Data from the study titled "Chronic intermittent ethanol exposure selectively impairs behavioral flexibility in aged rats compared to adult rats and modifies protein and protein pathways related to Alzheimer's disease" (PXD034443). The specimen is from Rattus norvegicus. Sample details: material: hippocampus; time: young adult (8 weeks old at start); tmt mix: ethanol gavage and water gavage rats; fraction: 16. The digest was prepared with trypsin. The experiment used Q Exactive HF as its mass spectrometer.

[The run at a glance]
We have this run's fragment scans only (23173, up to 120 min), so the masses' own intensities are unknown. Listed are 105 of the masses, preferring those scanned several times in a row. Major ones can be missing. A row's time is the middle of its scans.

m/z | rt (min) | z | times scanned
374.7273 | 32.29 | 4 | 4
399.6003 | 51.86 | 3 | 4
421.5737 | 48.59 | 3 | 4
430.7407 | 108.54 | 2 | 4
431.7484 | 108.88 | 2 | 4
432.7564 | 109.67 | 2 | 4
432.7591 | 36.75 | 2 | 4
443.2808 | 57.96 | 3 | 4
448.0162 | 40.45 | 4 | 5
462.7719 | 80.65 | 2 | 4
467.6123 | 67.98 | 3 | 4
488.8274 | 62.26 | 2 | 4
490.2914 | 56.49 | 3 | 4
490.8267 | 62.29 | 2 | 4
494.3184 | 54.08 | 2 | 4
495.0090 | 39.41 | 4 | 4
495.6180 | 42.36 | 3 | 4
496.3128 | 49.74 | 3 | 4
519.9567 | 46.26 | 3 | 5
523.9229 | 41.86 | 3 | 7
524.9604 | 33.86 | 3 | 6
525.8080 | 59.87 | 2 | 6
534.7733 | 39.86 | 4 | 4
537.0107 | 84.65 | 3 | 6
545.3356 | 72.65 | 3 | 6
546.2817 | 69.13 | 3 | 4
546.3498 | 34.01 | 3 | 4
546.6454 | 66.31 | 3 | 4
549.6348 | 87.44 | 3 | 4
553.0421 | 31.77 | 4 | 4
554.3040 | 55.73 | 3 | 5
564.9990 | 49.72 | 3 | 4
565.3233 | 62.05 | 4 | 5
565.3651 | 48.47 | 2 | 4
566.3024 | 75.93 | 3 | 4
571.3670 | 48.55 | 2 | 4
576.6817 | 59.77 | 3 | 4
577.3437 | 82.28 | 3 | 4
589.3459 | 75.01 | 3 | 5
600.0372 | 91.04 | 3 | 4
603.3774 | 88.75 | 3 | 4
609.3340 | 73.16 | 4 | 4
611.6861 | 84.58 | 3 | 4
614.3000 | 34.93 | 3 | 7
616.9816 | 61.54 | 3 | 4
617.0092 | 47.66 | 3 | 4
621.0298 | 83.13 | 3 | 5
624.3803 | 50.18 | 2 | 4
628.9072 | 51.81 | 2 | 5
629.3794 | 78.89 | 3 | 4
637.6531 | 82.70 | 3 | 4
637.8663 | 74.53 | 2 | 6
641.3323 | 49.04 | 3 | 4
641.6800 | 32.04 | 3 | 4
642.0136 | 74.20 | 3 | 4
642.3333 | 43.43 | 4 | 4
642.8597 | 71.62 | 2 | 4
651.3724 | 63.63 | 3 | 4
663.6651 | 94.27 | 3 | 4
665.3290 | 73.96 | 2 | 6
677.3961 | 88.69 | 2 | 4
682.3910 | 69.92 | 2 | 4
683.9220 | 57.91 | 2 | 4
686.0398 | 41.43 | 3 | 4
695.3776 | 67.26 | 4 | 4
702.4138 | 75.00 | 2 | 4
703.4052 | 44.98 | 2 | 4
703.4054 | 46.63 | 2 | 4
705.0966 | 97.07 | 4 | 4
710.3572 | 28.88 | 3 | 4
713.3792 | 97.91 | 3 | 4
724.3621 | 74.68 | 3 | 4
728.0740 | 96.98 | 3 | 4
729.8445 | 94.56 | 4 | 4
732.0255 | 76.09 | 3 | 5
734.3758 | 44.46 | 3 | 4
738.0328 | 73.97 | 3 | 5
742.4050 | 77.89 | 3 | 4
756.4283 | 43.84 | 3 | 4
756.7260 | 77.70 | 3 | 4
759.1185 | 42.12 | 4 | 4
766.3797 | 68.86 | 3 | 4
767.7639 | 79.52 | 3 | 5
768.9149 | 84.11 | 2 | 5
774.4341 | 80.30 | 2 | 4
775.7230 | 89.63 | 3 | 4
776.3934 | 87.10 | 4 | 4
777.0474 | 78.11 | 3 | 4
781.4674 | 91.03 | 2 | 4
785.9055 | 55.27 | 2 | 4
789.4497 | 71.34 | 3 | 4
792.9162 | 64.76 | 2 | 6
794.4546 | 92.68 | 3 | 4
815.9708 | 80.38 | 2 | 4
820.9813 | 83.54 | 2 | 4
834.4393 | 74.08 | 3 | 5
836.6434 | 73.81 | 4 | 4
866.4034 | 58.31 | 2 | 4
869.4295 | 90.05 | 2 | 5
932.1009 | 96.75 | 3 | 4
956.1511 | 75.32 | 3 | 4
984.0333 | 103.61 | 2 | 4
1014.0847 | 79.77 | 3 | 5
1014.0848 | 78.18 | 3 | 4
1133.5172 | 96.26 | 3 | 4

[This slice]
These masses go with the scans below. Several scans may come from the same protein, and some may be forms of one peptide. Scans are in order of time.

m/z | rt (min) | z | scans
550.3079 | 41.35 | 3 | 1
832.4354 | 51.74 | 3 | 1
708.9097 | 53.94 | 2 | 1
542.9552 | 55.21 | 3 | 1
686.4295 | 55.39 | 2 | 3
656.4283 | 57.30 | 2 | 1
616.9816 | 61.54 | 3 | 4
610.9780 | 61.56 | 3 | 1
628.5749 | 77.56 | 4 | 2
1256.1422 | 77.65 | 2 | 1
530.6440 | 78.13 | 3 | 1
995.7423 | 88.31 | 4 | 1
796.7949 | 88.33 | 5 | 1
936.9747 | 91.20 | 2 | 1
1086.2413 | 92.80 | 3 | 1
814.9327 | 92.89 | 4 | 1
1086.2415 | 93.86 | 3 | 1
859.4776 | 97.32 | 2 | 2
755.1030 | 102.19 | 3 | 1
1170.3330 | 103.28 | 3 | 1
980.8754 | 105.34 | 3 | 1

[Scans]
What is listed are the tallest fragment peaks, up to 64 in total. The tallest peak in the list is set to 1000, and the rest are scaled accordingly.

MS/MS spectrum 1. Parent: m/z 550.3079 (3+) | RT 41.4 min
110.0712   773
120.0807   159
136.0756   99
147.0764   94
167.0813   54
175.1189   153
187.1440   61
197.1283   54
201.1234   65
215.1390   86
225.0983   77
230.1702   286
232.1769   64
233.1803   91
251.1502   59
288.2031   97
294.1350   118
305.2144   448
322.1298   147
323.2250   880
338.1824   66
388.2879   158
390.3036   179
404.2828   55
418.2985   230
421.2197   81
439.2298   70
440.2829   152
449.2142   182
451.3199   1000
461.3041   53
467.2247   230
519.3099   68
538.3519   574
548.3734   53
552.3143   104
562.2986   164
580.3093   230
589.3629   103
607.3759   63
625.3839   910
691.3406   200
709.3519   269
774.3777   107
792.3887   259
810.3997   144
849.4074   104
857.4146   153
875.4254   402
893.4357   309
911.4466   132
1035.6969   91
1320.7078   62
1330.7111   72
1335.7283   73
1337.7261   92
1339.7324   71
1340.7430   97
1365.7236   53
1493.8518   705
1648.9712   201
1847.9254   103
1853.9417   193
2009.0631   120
Call: ELSHLETTISSK(+304.21)
Posterior probability: 0.99
Fragment assignments:
- imm(H), 110.0712
- LS internal, 201.1234
- a2, 215.1390
- SH internal, 225.0983
- HL internal, 251.1502
- whole tag, 305.2144
- LSH internal, 338.1824
- a4, 439.2298
- b4-H2O, 449.2142
- y1, 451.3199
- b4, 467.2247
- y2, 538.3519
- a5, 552.3143
- b5-H2O, 562.2986
- b5, 580.3093
- y3-H2O, 607.3759
- y3, 625.3839
- b6-H2O, 691.3406
- b6, 709.3519
- b7-H2O, 792.3887
- b7, 810.3997
- b8-H2O, 893.4357
- b8, 911.4466

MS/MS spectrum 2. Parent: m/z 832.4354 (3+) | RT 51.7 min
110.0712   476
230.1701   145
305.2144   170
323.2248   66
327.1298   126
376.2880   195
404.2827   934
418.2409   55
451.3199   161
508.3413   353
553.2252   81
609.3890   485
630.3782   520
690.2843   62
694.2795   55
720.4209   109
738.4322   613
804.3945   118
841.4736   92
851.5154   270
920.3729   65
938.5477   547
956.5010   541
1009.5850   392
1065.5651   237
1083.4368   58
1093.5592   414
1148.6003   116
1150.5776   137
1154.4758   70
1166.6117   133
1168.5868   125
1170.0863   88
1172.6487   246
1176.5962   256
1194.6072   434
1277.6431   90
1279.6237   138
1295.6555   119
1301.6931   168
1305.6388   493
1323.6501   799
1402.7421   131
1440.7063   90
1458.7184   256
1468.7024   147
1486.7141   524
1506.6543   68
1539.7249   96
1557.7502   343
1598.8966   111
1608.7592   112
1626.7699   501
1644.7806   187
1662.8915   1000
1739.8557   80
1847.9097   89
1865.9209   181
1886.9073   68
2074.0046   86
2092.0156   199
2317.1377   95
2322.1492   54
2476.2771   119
Call: (+304.21)-VPEPNN(+0.98)HTEYASIETGK(+304.21)
Posterior probability: 0.95
Fragment assignments:
- imm(H), 110.0712
- whole tag, 305.2144
- PNN(+0.98) internal, 327.1298
- a1, 376.2880
- b1, 404.2827
- y1, 451.3199
- y2, 508.3413
- PEPNN(+0.98) internal, 553.2252
- y3, 609.3890
- b3, 630.3782
- PEPNN(+0.98)H internal, 690.2843
- PNN(+0.98)HTE internal, 694.2795
- y4-H2O, 720.4209
- y4, 738.4322
- b5, 841.4736
- y5, 851.5154
- y6, 938.5477
- b6, 956.5010
- y7, 1009.5850
- a7, 1065.5651
- b7, 1093.5592
- a8, 1166.6117
- y8, 1172.6487
- b8-H2O, 1176.5962
- b8, 1194.6072
- a9, 1295.6555
- y9, 1301.6931
- b9-H2O, 1305.6388
- b9, 1323.6501
- y10, 1402.7421
- a10, 1458.7184
- b10-H2O, 1468.7024
- b10, 1486.7141
- b11, 1557.7502
- b12-H2O, 1626.7699
- b12, 1644.7806
- b13-H2O, 1739.8557
- y14-H2O, 1847.9097
- y14, 1865.9209
- b14, 1886.9073
- y16-H2O, 2074.0046
- y16, 2092.0156

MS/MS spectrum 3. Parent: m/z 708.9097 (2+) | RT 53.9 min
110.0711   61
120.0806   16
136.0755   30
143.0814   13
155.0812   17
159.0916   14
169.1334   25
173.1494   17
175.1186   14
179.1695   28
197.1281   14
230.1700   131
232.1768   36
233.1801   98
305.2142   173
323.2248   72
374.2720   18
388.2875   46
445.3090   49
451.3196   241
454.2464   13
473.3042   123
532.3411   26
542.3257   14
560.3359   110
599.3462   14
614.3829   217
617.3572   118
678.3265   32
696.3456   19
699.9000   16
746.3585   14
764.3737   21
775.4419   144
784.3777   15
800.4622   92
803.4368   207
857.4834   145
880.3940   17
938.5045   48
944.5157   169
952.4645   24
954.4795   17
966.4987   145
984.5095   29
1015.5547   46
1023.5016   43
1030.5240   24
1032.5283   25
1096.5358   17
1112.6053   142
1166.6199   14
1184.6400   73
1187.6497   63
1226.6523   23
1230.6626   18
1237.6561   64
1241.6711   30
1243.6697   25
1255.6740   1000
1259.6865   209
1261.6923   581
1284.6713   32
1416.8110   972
Call: (+304.21)-PASGWYK(+304.21)
Posterior probability: 0.99
Fragment assignments:
- imm(Y), 136.0755
- imm(W), 159.0916
- whole tag, 305.2142
- a1, 374.2720
- a2, 445.3090
- y1, 451.3196
- b2, 473.3042
- a3, 532.3411
- b3-H2O, 542.3257
- b3, 560.3359
- b4-H2O, 599.3462
- y2, 614.3829
- b4, 617.3572
- precursor-H2O++, 699.9000
- a5, 775.4419
- y3, 800.4622
- b5, 803.4368
- y4, 857.4834
- a6, 938.5045
- y5, 944.5157
- b6, 966.4987
- y6, 1015.5547
- precursor, 1416.8110

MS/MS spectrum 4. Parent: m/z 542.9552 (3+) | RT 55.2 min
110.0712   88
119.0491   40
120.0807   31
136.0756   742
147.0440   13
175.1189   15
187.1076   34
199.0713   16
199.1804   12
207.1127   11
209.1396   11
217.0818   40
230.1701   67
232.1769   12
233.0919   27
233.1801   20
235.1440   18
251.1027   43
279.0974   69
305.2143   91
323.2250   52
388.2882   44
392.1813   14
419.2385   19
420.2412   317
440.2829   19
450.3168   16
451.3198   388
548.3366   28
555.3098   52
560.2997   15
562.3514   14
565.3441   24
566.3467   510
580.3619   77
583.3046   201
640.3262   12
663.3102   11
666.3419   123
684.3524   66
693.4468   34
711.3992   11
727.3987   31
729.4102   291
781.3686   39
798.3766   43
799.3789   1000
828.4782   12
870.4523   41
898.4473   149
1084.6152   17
Call: (+304.21)-N(+0.98)YTDVYDK(+304.21)
Posterior probability: 0.99
Fragment assignments:
- imm(Y), 136.0756
- TD-H2O internal, 199.0713
- TD internal, 217.0818
- YD-CO internal, 251.1027
- YD internal, 279.0974
- whole tag, 305.2143
- b1, 420.2412
- y1, 451.3198
- y2-H2O, 548.3366
- a2, 555.3098
- y2, 566.3467
- b2, 583.3046
- b3-H2O, 666.3419
- b3, 684.3524
- y3-H2O, 711.3992
- y3, 729.4102
- b4-H2O, 781.3686
- b4, 799.3789
- y4, 828.4782
- a5, 870.4523
- b5, 898.4473

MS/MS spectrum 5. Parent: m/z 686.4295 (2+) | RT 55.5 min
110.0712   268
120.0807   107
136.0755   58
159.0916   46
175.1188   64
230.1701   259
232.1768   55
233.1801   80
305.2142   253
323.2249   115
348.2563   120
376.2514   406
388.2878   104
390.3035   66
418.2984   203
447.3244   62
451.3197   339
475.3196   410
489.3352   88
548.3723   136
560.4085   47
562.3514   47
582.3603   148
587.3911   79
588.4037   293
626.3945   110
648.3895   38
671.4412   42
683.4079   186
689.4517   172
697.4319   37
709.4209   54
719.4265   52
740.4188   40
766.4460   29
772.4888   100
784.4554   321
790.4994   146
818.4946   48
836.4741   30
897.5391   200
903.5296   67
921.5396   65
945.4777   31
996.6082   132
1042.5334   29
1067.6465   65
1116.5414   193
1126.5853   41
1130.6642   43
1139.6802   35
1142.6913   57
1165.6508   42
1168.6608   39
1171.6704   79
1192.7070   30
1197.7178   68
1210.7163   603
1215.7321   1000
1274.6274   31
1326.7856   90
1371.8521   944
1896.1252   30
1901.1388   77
Call: (+304.21)-AVITTMK(+304.21)
Posterior probability: 0.99
Fragment assignments:
- whole tag, 305.2142
- a1, 348.2563
- b1, 376.2514
- a2, 447.3244
- y1, 451.3197
- b2, 475.3196
- a3, 560.4085
- y2, 582.3603
- b3, 588.4037
- b4-H2O, 671.4412
- y3, 683.4079
- b4, 689.4517
- y4-H2O, 766.4460
- b5-H2O, 772.4888
- y4, 784.4554
- b5, 790.4994
- y5, 897.5391
- b6-H2O, 903.5296
- b6, 921.5396
- y6, 996.6082
- precursor, 1371.8521

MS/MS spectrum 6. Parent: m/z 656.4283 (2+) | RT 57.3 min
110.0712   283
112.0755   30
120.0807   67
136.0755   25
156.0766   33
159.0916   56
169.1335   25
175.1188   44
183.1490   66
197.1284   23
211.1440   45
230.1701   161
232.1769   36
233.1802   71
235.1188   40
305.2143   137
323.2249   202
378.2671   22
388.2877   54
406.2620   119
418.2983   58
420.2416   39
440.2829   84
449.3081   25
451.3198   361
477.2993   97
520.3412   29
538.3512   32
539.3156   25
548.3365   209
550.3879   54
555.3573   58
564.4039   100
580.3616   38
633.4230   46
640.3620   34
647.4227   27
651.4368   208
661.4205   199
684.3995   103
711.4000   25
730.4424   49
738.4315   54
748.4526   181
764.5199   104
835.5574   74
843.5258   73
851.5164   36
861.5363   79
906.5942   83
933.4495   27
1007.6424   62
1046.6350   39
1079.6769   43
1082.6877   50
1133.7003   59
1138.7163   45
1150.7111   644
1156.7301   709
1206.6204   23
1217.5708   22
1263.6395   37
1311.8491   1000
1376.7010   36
Call: (+304.21)-TAALSLK(+304.21)
Posterior probability: 0.99
Fragment assignments:
- whole tag, 305.2143
- a1, 378.2671
- b1, 406.2620
- a2, 449.3081
- y1, 451.3198
- b2, 477.2993
- a3, 520.3412
- b3, 548.3365
- y2, 564.4039
- y3-H2O, 633.4230
- precursor-H2O++, 647.4227
- y3, 651.4368
- b4, 661.4205
- b5-H2O, 730.4424
- b5, 748.4526
- y4, 764.5199
- y5, 835.5574
- b6-H2O, 843.5258
- b6, 861.5363
- y6, 906.5942
- precursor, 1311.8491

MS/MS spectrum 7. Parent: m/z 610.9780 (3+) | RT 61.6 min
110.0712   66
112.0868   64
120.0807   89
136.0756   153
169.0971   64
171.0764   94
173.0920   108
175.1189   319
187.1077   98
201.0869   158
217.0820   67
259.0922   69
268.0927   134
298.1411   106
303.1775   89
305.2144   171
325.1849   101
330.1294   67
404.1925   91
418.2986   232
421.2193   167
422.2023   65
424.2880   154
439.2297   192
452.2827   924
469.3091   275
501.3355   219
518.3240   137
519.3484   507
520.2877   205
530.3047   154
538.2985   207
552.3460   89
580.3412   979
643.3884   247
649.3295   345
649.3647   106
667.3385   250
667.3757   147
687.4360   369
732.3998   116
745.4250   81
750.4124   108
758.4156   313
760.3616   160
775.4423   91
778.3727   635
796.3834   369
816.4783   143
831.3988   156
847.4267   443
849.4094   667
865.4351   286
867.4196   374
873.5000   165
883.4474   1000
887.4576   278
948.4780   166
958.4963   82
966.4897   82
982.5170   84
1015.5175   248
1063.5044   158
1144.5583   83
Call: unknown

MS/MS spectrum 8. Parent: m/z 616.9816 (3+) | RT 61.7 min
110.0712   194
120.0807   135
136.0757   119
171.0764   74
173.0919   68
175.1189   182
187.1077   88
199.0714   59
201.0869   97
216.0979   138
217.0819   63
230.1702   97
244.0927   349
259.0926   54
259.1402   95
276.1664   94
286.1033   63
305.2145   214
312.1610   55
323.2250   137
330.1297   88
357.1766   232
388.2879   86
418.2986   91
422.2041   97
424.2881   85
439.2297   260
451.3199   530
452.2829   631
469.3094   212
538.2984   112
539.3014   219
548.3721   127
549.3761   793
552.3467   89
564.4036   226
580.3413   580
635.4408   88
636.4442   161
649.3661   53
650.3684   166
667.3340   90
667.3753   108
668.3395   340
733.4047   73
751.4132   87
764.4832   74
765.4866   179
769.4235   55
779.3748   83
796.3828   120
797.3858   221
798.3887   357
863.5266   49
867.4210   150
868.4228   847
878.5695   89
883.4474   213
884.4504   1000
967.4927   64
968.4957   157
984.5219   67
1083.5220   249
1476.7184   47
Call: (+304.21)-FQSTDVAEEVYTR
Posterior probability: 0.99
Fragment assignments:
- imm(F), 120.0807
- imm(Y), 136.0757
- y1, 175.1189
- y2-NH3, 259.1402
- y2, 276.1664
- whole tag, 305.2145
- AEE internal, 330.1297
- y3-NH3, 422.2041
- a1, 424.2881
- y3, 439.2297
- b1, 452.2829
- y4, 538.2984
- a2, 552.3467
- b2, 580.3413
- b3-H2O, 649.3661
- y5, 667.3340
- b3, 667.3753
- y6, 796.3828
- y7, 867.4210
- b5, 883.4474

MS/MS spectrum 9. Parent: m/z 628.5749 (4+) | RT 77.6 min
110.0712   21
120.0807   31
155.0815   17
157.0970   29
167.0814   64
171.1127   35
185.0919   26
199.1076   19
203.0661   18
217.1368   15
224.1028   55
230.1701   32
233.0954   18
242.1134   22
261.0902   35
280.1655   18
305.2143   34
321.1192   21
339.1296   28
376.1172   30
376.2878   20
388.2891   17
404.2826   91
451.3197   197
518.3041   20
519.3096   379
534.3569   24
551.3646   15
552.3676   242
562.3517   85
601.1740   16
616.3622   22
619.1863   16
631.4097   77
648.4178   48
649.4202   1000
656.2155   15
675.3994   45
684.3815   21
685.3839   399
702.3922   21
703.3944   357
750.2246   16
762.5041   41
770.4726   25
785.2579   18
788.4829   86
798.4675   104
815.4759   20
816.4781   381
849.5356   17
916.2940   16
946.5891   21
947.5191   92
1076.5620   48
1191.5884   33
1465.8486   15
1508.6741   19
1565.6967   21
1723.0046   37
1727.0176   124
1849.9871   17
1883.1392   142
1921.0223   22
Call: (+304.21)-VDPSLMEDSDDGPSLPTK(+304.21)
Posterior probability: 0.99
Fragment assignments:
- GP internal, 155.0815
- PS-CO internal, 157.0970
- PS-H2O internal, 167.0814
- PT-CO internal, 171.1127
- PS internal, 185.0919
- PT internal, 199.1076
- DS internal, 203.0661
- GPS-H2O internal, 224.1028
- ME-CO internal, 233.0954
- GPS internal, 242.1134
- ME internal, 261.0902
- whole tag, 305.2143
- MED internal, 376.1172
- a1, 376.2878
- b1, 404.2826
- y1, 451.3197
- b2, 519.3096
- y2-H2O, 534.3569
- y2, 552.3676
- b3, 616.3622
- y3-H2O, 631.4097
- y3, 649.4202
- a4, 675.3994
- b4-H2O, 685.3839
- b4, 703.3944
- y4, 762.5041
- a5, 788.4829
- b5-H2O, 798.4675
- b5, 816.4781
- y5, 849.5356
- y6, 946.5891
- b6, 947.5191
- b7, 1076.5620
- b8, 1191.5884
- b11, 1508.6741
- b12, 1565.6967

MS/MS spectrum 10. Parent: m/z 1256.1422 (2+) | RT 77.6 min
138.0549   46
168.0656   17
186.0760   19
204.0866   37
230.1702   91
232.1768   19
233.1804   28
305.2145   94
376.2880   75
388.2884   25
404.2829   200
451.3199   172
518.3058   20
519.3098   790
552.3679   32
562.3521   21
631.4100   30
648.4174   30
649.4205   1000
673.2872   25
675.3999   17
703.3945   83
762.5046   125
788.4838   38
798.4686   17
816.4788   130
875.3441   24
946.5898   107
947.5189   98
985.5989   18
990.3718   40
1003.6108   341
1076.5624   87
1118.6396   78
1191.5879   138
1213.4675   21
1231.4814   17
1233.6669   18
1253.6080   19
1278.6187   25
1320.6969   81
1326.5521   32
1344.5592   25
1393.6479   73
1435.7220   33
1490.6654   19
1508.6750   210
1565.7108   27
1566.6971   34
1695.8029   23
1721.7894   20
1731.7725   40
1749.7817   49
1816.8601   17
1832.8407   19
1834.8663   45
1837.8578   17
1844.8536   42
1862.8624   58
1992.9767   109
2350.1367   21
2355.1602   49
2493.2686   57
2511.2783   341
Same neutral mass as scan 9, at another charge and at about the same time. Shared peaks include scan 9's b7, b8, b11, y1, y2, y3, y4 and y6.
Call: (+304.21)-VDPSLMEDSDDGPSLPTK(+304.21)
Posterior probability: 0.99
Fragment assignments:
- whole tag, 305.2145
- a1, 376.2880
- b1, 404.2829
- y1, 451.3199
- b2, 519.3098
- y2, 552.3679
- y3-H2O, 631.4100
- y3, 649.4205
- PSLMED internal, 673.2872
- a4, 675.3999
- b4, 703.3945
- y4, 762.5046
- a5, 788.4838
- b5-H2O, 798.4686
- b5, 816.4788
- y6, 946.5898
- b6, 947.5189
- y7-H2O, 985.5989
- y7, 1003.6108
- b7, 1076.5624
- y8, 1118.6396
- b8, 1191.5879
- y9, 1233.6669
- b9, 1278.6187
- y10, 1320.6969
- b10, 1393.6479
- y11, 1435.7220
- b11-H2O, 1490.6654
- b11, 1508.6750
- y13, 1695.8029
- a14, 1721.7894
- b14-H2O, 1731.7725
- b14, 1749.7817
- a15, 1834.8663
- b15-H2O, 1844.8536
- b15, 1862.8624
- y16, 1992.9767
- precursor, 2511.2783

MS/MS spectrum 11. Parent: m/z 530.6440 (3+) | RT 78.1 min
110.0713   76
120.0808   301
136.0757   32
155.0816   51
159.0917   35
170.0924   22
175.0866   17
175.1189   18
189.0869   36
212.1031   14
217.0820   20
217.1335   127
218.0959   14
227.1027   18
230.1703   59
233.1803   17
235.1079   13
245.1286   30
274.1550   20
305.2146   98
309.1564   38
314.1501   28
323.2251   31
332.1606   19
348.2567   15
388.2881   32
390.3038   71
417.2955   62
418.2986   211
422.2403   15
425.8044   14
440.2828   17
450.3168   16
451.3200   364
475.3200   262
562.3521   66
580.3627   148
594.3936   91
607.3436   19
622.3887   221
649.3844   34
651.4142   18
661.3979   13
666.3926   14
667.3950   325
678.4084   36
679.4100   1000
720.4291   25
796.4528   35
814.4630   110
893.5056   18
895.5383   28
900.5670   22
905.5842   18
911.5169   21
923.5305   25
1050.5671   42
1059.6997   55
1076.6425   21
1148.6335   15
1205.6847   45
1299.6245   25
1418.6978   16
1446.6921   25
Call: (+304.21)-IGFGPFSEK(+304.21)
Posterior probability: 0.99
Fragment assignments:
- imm(F), 120.0808
- GP internal, 155.0816
- SE-CO internal, 189.0869
- SE internal, 217.0820
- PF-CO internal, 217.1335
- FS internal, 235.1079
- PF internal, 245.1286
- whole tag, 305.2146
- PFS-H2O internal, 314.1501
- PFS internal, 332.1606
- a1, 390.3038
- b1, 418.2986
- y1, 451.3200
- b2, 475.3200
- y2-H2O, 562.3521
- y2, 580.3627
- a3, 594.3936
- b3, 622.3887
- y3-H2O, 649.3844
- a4, 651.4142
- b4-H2O, 661.3979
- y3, 667.3950
- b4, 679.4100
- y4-H2O, 796.4528
- y4, 814.4630
- y5-H2O, 893.5056
- a6, 895.5383
- y5, 911.5169
- b6, 923.5305

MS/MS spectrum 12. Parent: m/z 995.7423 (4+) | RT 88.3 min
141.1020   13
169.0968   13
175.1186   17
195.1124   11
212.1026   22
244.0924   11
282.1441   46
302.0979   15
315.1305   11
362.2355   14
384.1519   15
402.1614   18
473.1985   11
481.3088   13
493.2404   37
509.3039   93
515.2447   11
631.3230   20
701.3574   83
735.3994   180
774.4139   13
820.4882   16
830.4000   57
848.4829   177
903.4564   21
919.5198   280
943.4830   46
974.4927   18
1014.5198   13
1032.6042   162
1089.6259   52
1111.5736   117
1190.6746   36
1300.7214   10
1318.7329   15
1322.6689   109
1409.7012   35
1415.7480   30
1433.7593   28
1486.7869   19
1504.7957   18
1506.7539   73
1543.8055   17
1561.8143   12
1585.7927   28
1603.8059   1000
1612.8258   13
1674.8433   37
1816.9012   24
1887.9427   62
Call: (+304.21)-GFPELALGTQDAGSEGAADDVAPPSPNPALEAPTQER
Posterior probability: 0.99
Fragment assignments:
- AP-CO internal, 141.1020
- AP internal, 169.0968
- y1, 175.1186
- PP internal, 195.1124
- PN internal, 212.1026
- QD internal, 244.0924
- PPS internal, 282.1441
- ADD internal, 302.0979
- QDA internal, 315.1305
- b1, 362.2355
- GTQD internal, 402.1614
- a2, 481.3088
- PPSPN internal, 493.2404
- b2, 509.3039
- y6, 701.3574
- b4, 735.3994
- a5, 820.4882
- y7, 830.4000
- b5, 848.4829
- b6, 919.5198
- y8, 943.4830
- y9, 1014.5198
- b7, 1032.6042
- b8, 1089.6259
- y10, 1111.5736
- b9, 1190.6746
- b10-H2O, 1300.7214
- b10, 1318.7329
- y12, 1322.6689
- y13, 1409.7012
- b11-H2O, 1415.7480
- b11, 1433.7593
- b12-H2O, 1486.7869
- b12, 1504.7957
- y14, 1506.7539
- b13-H2O, 1543.8055
- b13, 1561.8143
- y15-H2O, 1585.7927
- y15, 1603.8059
- y16, 1674.8433
- b16-H2O, 1816.9012
- b17-H2O, 1887.9427

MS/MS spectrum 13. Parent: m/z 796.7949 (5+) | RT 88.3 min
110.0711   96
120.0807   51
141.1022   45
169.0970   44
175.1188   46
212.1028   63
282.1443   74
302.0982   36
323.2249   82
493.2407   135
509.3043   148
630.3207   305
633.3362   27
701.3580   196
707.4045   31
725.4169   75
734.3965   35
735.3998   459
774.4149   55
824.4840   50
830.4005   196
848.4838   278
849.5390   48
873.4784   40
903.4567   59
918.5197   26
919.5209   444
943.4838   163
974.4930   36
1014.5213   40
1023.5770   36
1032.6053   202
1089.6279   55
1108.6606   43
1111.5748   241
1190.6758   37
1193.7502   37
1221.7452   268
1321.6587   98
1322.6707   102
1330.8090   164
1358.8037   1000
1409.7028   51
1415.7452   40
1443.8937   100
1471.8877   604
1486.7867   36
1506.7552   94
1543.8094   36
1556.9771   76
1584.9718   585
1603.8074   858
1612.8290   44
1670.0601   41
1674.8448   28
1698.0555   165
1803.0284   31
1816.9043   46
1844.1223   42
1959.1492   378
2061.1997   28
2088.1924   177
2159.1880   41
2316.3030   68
Same neutral mass as scan 12, at another charge and at about the same time. The peaks in common include that scan's y8, y9, y10, y12, y13, y14, y15 and y16.
Call: (+304.21)-GFPELALGTQDAGSEGAADDVAPPSPNPALEAPTQER
Posterior probability: 0.99
Fragment assignments:
- imm(F), 120.0807
- AP-CO internal, 141.1022
- AP internal, 169.0970
- y1, 175.1188
- PN internal, 212.1028
- PPS internal, 282.1443
- ADD internal, 302.0982
- PPSPN internal, 493.2407
- b2, 509.3043
- y5, 630.3207
- y6, 701.3580
- a4, 707.4045
- b4, 735.3998
- y7, 830.4005
- b5, 848.4838
- b6, 919.5209
- y8, 943.4838
- y9, 1014.5213
- b7, 1032.6053
- b8, 1089.6279
- y10, 1111.5748
- b9, 1190.6758
- y12, 1322.6707
- y13, 1409.7028
- b11-H2O, 1415.7452
- b12-H2O, 1486.7867
- y14, 1506.7552
- b13-H2O, 1543.8094
- y15, 1603.8074
- y16, 1674.8448
- b16-H2O, 1816.9043

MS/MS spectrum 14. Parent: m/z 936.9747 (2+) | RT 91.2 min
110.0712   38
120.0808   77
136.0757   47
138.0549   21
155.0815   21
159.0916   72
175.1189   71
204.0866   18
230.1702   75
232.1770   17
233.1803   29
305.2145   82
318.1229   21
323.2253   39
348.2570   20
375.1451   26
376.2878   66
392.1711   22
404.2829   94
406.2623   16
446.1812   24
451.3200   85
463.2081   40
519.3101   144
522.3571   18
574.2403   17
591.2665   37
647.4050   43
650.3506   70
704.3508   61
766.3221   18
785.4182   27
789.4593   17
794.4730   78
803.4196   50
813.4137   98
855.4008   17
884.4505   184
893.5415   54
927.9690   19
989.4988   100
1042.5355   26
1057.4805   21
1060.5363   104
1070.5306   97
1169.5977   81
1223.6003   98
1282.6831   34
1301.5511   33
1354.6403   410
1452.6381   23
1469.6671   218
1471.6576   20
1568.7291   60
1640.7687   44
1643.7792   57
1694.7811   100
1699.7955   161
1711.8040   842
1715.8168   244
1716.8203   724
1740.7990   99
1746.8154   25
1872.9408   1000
Call: (+304.21)-VDMYAWVLQAGC(+57.02)R
Posterior probability: 0.99
Fragment assignments:
- imm(Y), 136.0757
- imm(W), 159.0916
- y1, 175.1189
- whole tag, 305.2145
- y2-NH3, 318.1229
- y3-NH3, 375.1451
- a1, 376.2878
- y3, 392.1711
- b1, 404.2829
- y4-NH3, 446.1812
- y4, 463.2081
- b2, 519.3101
- y5-NH3, 574.2403
- y5, 591.2665
- b3, 650.3506
- y6, 704.3508
- a4, 785.4182
- y7, 803.4196
- b4, 813.4137
- b5, 884.4505
- precursor-H2O++, 927.9690
- y8, 989.4988
- a6, 1042.5355
- y9, 1060.5363
- b6, 1070.5306
- b7, 1169.5977
- y10, 1223.6003
- b8, 1282.6831
- y11, 1354.6403
- y12-NH3, 1452.6381
- y12, 1469.6671
- precursor, 1872.9408

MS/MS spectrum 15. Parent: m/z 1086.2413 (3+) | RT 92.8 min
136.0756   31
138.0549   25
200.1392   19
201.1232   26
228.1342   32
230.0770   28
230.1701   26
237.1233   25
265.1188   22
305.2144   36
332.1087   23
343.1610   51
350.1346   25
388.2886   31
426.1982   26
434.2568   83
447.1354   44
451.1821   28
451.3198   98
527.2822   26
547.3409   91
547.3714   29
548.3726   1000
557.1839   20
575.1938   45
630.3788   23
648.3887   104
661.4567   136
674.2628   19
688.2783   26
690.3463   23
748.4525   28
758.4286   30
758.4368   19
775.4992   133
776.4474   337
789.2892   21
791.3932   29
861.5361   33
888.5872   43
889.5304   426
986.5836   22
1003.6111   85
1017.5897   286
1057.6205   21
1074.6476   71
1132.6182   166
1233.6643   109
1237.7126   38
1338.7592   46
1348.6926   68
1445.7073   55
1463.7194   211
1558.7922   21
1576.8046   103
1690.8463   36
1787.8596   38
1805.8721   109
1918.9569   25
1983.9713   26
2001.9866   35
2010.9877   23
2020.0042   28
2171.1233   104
Call: (+304.21)-EITQIQDTN(+0.98)DINDITYADLNLPK(+304.21)
Posterior probability: 0.99
Fragment assignments:
- imm(Y), 136.0756
- IN-CO internal, 200.1392
- IN internal, 228.1342
- ND internal, 230.0770
- TY-CO internal, 237.1233
- TY internal, 265.1188
- whole tag, 305.2144
- DTN(+0.98) internal, 332.1087
- DIN internal, 343.1610
- YAD internal, 350.1346
- b1, 434.2568
- DTN(+0.98)D internal, 447.1354
- TYAD internal, 451.1821
- y1, 451.3198
- b2, 547.3409
- y2, 548.3726
- b3-H2O, 630.3788
- b3, 648.3887
- y3, 661.4567
- a4, 748.4525
- b4-H2O, 758.4368
- y4, 775.4992
- b4, 776.4474
- a5, 861.5361
- y5, 888.5872
- b5, 889.5304
- y6-NH3, 986.5836
- y6, 1003.6111
- b6, 1017.5897
- y7-NH3, 1057.6205
- y7, 1074.6476
- b7, 1132.6182
- b8, 1233.6643
- y8, 1237.7126
- y9, 1338.7592
- b9, 1348.6926
- b10-H2O, 1445.7073
- b10, 1463.7194
- b11-H2O, 1558.7922
- b11, 1576.8046
- b12, 1690.8463
- b13-H2O, 1787.8596
- b13, 1805.8721
- b14, 1918.9569
- b15-H2O, 2001.9866
- b15, 2020.0042

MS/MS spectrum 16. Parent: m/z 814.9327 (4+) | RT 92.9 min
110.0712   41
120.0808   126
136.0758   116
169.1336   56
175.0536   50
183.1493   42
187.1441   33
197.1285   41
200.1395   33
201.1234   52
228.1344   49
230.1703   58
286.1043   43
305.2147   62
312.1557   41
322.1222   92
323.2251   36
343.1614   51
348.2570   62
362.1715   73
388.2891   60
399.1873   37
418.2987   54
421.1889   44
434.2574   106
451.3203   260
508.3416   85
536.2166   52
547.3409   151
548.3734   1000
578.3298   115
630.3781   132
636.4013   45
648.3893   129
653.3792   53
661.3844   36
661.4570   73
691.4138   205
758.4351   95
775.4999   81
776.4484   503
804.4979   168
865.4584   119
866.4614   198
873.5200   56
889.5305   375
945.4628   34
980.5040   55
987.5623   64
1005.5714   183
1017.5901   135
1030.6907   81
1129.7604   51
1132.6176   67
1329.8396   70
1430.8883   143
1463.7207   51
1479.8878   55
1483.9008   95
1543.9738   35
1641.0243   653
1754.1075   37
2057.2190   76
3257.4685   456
Same neutral mass as scan 15, in a different charge state and at about the same time. The peaks in common include that scan's b5, b6, b7, b10, y1, y2, y3 and y4.
Call: (+304.21)-EITQIQDTN(+0.98)DINDITYADLNLPK(+304.21)
Posterior probability: 0.90
Fragment assignments:
- imm(Y), 136.0758
- IN-CO internal, 200.1395
- IN internal, 228.1344
- whole tag, 305.2147
- DIN internal, 343.1614
- b1, 434.2574
- y1, 451.3203
- b2, 547.3409
- y2, 548.3734
- b3-H2O, 630.3781
- b3, 648.3893
- y3, 661.4570
- b4-H2O, 758.4351
- y4, 775.4999
- b4, 776.4484
- b5, 889.5305
- b6, 1017.5901
- b7, 1132.6176
- b10, 1463.7207

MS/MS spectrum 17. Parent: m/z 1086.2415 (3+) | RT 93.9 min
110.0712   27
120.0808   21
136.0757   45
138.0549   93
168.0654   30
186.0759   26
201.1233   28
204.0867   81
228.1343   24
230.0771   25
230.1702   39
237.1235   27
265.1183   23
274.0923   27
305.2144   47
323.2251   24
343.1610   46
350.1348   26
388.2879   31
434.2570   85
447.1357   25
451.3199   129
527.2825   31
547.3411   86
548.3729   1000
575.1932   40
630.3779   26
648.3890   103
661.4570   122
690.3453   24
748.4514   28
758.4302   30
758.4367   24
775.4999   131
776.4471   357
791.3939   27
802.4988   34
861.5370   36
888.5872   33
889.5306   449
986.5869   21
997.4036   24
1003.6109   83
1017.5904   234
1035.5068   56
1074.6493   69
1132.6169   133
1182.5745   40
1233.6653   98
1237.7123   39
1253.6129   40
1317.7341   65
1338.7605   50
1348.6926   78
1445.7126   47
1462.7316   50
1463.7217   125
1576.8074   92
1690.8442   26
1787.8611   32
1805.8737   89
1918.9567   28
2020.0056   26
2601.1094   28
Same precursor as scan 15. Shared peaks include scan 15's y2, y3, y4, y5, y6, y7, y8 and y9.
Call: (+304.21)-EITQIQDTN(+0.98)DINDITYADLNLPK(+304.21)
Posterior probability: 0.99
Fragment assignments:
- imm(Y), 136.0757
- IN internal, 228.1343
- ND internal, 230.0771
- TY-CO internal, 237.1235
- TY internal, 265.1183
- whole tag, 305.2144
- DIN internal, 343.1610
- YAD internal, 350.1348
- b1, 434.2570
- DTN(+0.98)D internal, 447.1357
- y1, 451.3199
- b2, 547.3411
- y2, 548.3729
- b3-H2O, 630.3779
- b3, 648.3890
- y3, 661.4570
- a4, 748.4514
- b4-H2O, 758.4367
- y4, 775.4999
- b4, 776.4471
- a5, 861.5370
- y5, 888.5872
- b5, 889.5306
- y6-NH3, 986.5869
- y6, 1003.6109
- b6, 1017.5904
- y7, 1074.6493
- b7, 1132.6169
- b8, 1233.6653
- y8, 1237.7123
- y9, 1338.7605
- b9, 1348.6926
- b10-H2O, 1445.7126
- b10, 1463.7217
- b11, 1576.8074
- b12, 1690.8442
- b13-H2O, 1787.8611
- b13, 1805.8737
- b14, 1918.9567
- b15, 2020.0056

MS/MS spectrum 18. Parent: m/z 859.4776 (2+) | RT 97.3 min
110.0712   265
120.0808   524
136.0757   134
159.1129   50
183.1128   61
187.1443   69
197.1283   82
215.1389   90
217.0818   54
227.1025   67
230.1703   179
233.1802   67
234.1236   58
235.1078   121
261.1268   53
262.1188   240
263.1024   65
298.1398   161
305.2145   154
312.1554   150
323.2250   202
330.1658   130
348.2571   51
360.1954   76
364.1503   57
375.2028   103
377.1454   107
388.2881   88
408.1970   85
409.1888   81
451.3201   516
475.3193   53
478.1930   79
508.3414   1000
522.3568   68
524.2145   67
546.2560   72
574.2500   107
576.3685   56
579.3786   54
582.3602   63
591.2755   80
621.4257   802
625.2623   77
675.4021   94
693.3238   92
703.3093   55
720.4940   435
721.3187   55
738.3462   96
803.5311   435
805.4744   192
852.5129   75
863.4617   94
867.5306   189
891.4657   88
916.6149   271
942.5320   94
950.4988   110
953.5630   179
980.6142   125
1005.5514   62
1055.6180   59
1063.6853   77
Call: LTDFNFLM(+15.99)VLGK(+304.21)
Posterior probability: 0.99
Fragment assignments:
- imm(F), 120.0808
- a2, 187.1443
- b2-H2O, 197.1283
- b2, 215.1389
- TD internal, 217.0818
- FN-CO internal, 234.1236
- DF-CO internal, 235.1078
- LM(+15.99) internal, 261.1268
- FN internal, 262.1188
- DF internal, 263.1024
- whole tag, 305.2145
- b3-H2O, 312.1554
- b3, 330.1658
- LM(+15.99)V internal, 360.1954
- TDF internal, 364.1503
- NFL internal, 375.2028
- DFN internal, 377.1454
- FLM(+15.99) internal, 408.1970
- FNF internal, 409.1888
- y1, 451.3201
- TDFN internal, 478.1930
- y2, 508.3414
- DFNF internal, 524.2145
- b5-NH3, 574.2500
- b5, 591.2755
- y3, 621.4257
- y4, 720.4940
- b6-NH3, 721.3187
- b6, 738.3462
- y5-CH4SO, 803.5311
- y5, 867.5306
- y6-CH4SO, 916.6149
- y6, 980.6142
- y7-CH4SO, 1063.6853

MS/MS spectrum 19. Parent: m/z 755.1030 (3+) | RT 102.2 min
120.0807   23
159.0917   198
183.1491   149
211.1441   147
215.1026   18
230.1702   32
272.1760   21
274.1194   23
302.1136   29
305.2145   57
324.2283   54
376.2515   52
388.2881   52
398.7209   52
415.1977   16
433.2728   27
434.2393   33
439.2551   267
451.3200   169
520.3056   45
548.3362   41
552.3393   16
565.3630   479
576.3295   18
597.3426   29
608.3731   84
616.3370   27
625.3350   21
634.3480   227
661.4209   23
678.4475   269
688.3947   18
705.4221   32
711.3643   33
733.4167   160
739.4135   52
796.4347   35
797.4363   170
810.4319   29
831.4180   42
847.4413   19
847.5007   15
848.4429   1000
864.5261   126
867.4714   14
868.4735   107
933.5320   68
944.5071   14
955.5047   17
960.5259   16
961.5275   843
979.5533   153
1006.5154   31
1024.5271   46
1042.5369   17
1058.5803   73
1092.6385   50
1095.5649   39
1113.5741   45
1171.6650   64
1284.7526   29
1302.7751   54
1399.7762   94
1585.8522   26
Call: (+304.21)-AGSNVDLPLLDWLNK(+304.21)
Posterior probability: 0.99
Fragment assignments:
- imm(W), 159.0917
- LP-CO internal, 183.1491
- LP internal, 211.1441
- VD internal, 215.1026
- DW-CO internal, 274.1194
- DW internal, 302.1136
- whole tag, 305.2145
- LPL internal, 324.2283
- b1, 376.2515
- LDW internal, 415.1977
- b2, 433.2728
- DLPL internal, 439.2551
- y1, 451.3200
- b3, 520.3056
- y2-NH3, 548.3362
- y2, 565.3630
- b4-H2O, 616.3370
- PLLDW internal, 625.3350
- b4, 634.3480
- y3-NH3, 661.4209
- y3, 678.4475
- a5, 705.4221
- b5, 733.4167
- b6-NH3, 831.4180
- y4-NH3, 847.5007
- b6, 848.4429
- y4, 864.5261
- a7, 933.5320
- b7-NH3, 944.5071
- b7, 961.5275
- y5, 979.5533
- b8, 1058.5803
- y6, 1092.6385
- b9, 1171.6650
- b10, 1284.7526
- y8, 1302.7751
- b11, 1399.7762
- b12, 1585.8522

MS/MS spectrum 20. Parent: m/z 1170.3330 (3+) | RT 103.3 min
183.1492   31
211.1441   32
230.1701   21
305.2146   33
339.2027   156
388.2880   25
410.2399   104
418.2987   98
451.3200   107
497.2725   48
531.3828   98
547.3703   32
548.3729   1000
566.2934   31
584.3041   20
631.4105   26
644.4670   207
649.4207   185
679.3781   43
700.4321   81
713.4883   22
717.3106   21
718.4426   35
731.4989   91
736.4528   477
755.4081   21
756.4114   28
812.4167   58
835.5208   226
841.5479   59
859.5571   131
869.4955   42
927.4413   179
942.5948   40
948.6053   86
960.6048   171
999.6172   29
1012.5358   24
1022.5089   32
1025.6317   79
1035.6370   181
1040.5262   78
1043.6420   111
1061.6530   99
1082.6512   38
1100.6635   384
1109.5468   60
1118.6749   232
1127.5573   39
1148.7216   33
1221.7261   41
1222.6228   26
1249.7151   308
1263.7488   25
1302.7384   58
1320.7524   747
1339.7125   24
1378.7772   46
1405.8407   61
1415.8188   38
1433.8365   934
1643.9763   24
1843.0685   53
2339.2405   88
Call: (+304.21)-ILLSQTTGMAIPLQASSLDDISLVSTPK(+304.21) selected as M+1
Posterior probability: 0.99
Fragment assignments:
- IP-CO internal, 183.1492
- IP internal, 211.1441
- whole tag, 305.2146
- PLQ internal, 339.2027
- PLQA internal, 410.2399
- b1, 418.2987
- y1, 451.3200
- PLQAS internal, 497.2725
- b2, 531.3828
- y2, 548.3729
- PLQASS internal, 584.3041
- y3-H2O, 631.4105
- b3, 644.4670
- y3, 649.4207
- b4-H2O, 713.4883
- y4-H2O, 718.4426
- b4, 731.4989
- y4, 736.4528
- y5, 835.5208
- b5-H2O, 841.5479
- b5, 859.5571
- b6-H2O, 942.5948
- y6, 948.6053
- b6, 960.6048
- y7, 1035.6370
- b7-H2O, 1043.6420
- b7, 1061.6530
- b8-H2O, 1100.6635
- b8, 1118.6749
- y8, 1148.7216
- a9, 1221.7261
- b9, 1249.7151
- y9, 1263.7488
- b10-H2O, 1302.7384
- b10, 1320.7524
- y10, 1378.7772
- a11, 1405.8407
- b11-H2O, 1415.8188
- b11, 1433.8365
- b13, 1643.9763
- b15, 1843.0685

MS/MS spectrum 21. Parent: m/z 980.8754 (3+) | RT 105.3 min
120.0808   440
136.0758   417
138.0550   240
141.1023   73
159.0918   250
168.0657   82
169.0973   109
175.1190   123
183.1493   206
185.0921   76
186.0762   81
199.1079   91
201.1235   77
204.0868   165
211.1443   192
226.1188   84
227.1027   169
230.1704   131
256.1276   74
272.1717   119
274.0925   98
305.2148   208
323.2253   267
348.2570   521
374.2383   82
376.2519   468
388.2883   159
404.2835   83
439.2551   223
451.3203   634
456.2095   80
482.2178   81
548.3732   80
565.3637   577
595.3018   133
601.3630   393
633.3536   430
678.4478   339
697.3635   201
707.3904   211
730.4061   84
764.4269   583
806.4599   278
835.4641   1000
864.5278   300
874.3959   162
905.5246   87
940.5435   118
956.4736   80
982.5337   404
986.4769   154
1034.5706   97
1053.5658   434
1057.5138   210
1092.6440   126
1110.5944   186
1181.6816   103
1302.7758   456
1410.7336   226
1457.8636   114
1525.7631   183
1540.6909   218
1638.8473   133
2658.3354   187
Against scan 19, the neutral mass is about 677.32 Da heavier. The peaks in common include scan 19's b1, y1, y2, y3, y4, y6 and y8. Moved by the same mass: that scan's b2 to 1110.5944 (b8 here), b5 to 1410.7336 (b11 here), b6 to 1525.7631 (b12 here), b7 to 1638.8473 (b13 here).
Call: (+304.21)-APQYAFAGSNVDLPLLDWLNK(+304.21)
Posterior probability: 0.99
Fragment assignments:
- imm(F), 120.0808
- imm(Y), 136.0758
- imm(W), 159.0918
- LP-CO internal, 183.1493
- LP internal, 211.1443
- PQ internal, 226.1188
- whole tag, 305.2148
- a1, 348.2570
- b1, 376.2519
- DLPL internal, 439.2551
- y1, 451.3203
- y2, 565.3637
- b3, 601.3630
- y3, 678.4478
- b4, 764.4269
- b5, 835.4641
- y4, 864.5278
- b6, 982.5337
- b7, 1053.5658
- y6, 1092.6440
- b8, 1110.5944
- y8, 1302.7758
- b11, 1410.7336
- b12, 1525.7631
- b13, 1638.8473

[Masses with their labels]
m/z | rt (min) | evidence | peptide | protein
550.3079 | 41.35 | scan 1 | ELSHLETTISSK(+304.21) | Sirpa
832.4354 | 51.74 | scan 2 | (+304.21)-VPEPNN(+0.98)HTEYASIETGK(+304.21) | Sirpa
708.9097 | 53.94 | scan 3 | (+304.21)-PASGWYK(+304.21) | Prkca
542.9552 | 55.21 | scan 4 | (+304.21)-N(+0.98)YTDVYDK(+304.21) | Gda
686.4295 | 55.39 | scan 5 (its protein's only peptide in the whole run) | (+304.21)-AVITTMK(+304.21) | Kdsr (rests on one peptide)
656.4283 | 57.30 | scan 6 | (+304.21)-TAALSLK(+304.21) | Arfgef3
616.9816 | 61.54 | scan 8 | (+304.21)-FQSTDVAEEVYTR | Gda
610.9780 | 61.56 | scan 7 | not assigned | -
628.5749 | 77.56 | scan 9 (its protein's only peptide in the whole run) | (+304.21)-VDPSLMEDSDDGPSLPTK(+304.21) | Rer1 (rests on one peptide)
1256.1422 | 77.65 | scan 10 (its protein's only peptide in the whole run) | (+304.21)-VDPSLMEDSDDGPSLPTK(+304.21) | Rer1 (rests on one peptide)
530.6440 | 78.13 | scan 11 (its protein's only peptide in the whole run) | (+304.21)-IGFGPFSEK(+304.21) | Fndc3a (rests on one peptide)
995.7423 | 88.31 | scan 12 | (+304.21)-GFPELALGTQDAGSEGAADDVAPPSPNPALEAPTQER | Plch2
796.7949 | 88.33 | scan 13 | (+304.21)-GFPELALGTQDAGSEGAADDVAPPSPNPALEAPTQER | Plch2
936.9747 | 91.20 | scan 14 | (+304.21)-VDMYAWVLQAGC(+57.02)R | Plch2
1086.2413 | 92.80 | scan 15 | (+304.21)-EITQIQDTN(+0.98)DINDITYADLNLPK(+304.21) | Sirpa
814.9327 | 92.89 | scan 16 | (+304.21)-EITQIQDTN(+0.98)DINDITYADLNLPK(+304.21) | Sirpa
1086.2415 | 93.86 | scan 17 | (+304.21)-EITQIQDTN(+0.98)DINDITYADLNLPK(+304.21) | Sirpa
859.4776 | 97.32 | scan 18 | LTDFNFLM(+15.99)VLGK(+304.21) | Prkca (or a close relative)
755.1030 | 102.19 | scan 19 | (+304.21)-AGSNVDLPLLDWLNK(+304.21) | Gda
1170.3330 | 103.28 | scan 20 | (+304.21)-ILLSQTTGMAIPLQASSLDDISLVSTPK(+304.21) selected as M+1 | Tpr
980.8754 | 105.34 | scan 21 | (+304.21)-APQYAFAGSNVDLPLLDWLNK(+304.21) | Gda

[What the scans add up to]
- Scans 1, 2, 15, 16 and 17: 3 peptides of Tyrosine-protein phosphatase non-receptor type substrate 1 (Sirpa, P97710). These scans cover residues 192-203, 421-443 and 451-467 of its 509 residues.
- Scans 3 and 18: 2 peptides of Protein kinase C alpha type (Prkca, P05696). These scans cover residues 270-276 and 336-347 of its 672 residues. 1 of the peptides could also come from a close relative.
- Scans 4, 8, 19 and 21: 4 peptides of Guanine deaminase (Gda, Q9WTT6). These scans cover residues 85-105, 114-126 and 260-267 of its 454 residues.
- Scans 12, 13 and 14: 2 peptides of Phosphoinositide phospholipase C (Plch2, A0A8I6GLE1). These scans cover residues 499-511 and 1093-1129 of its 1570 residues.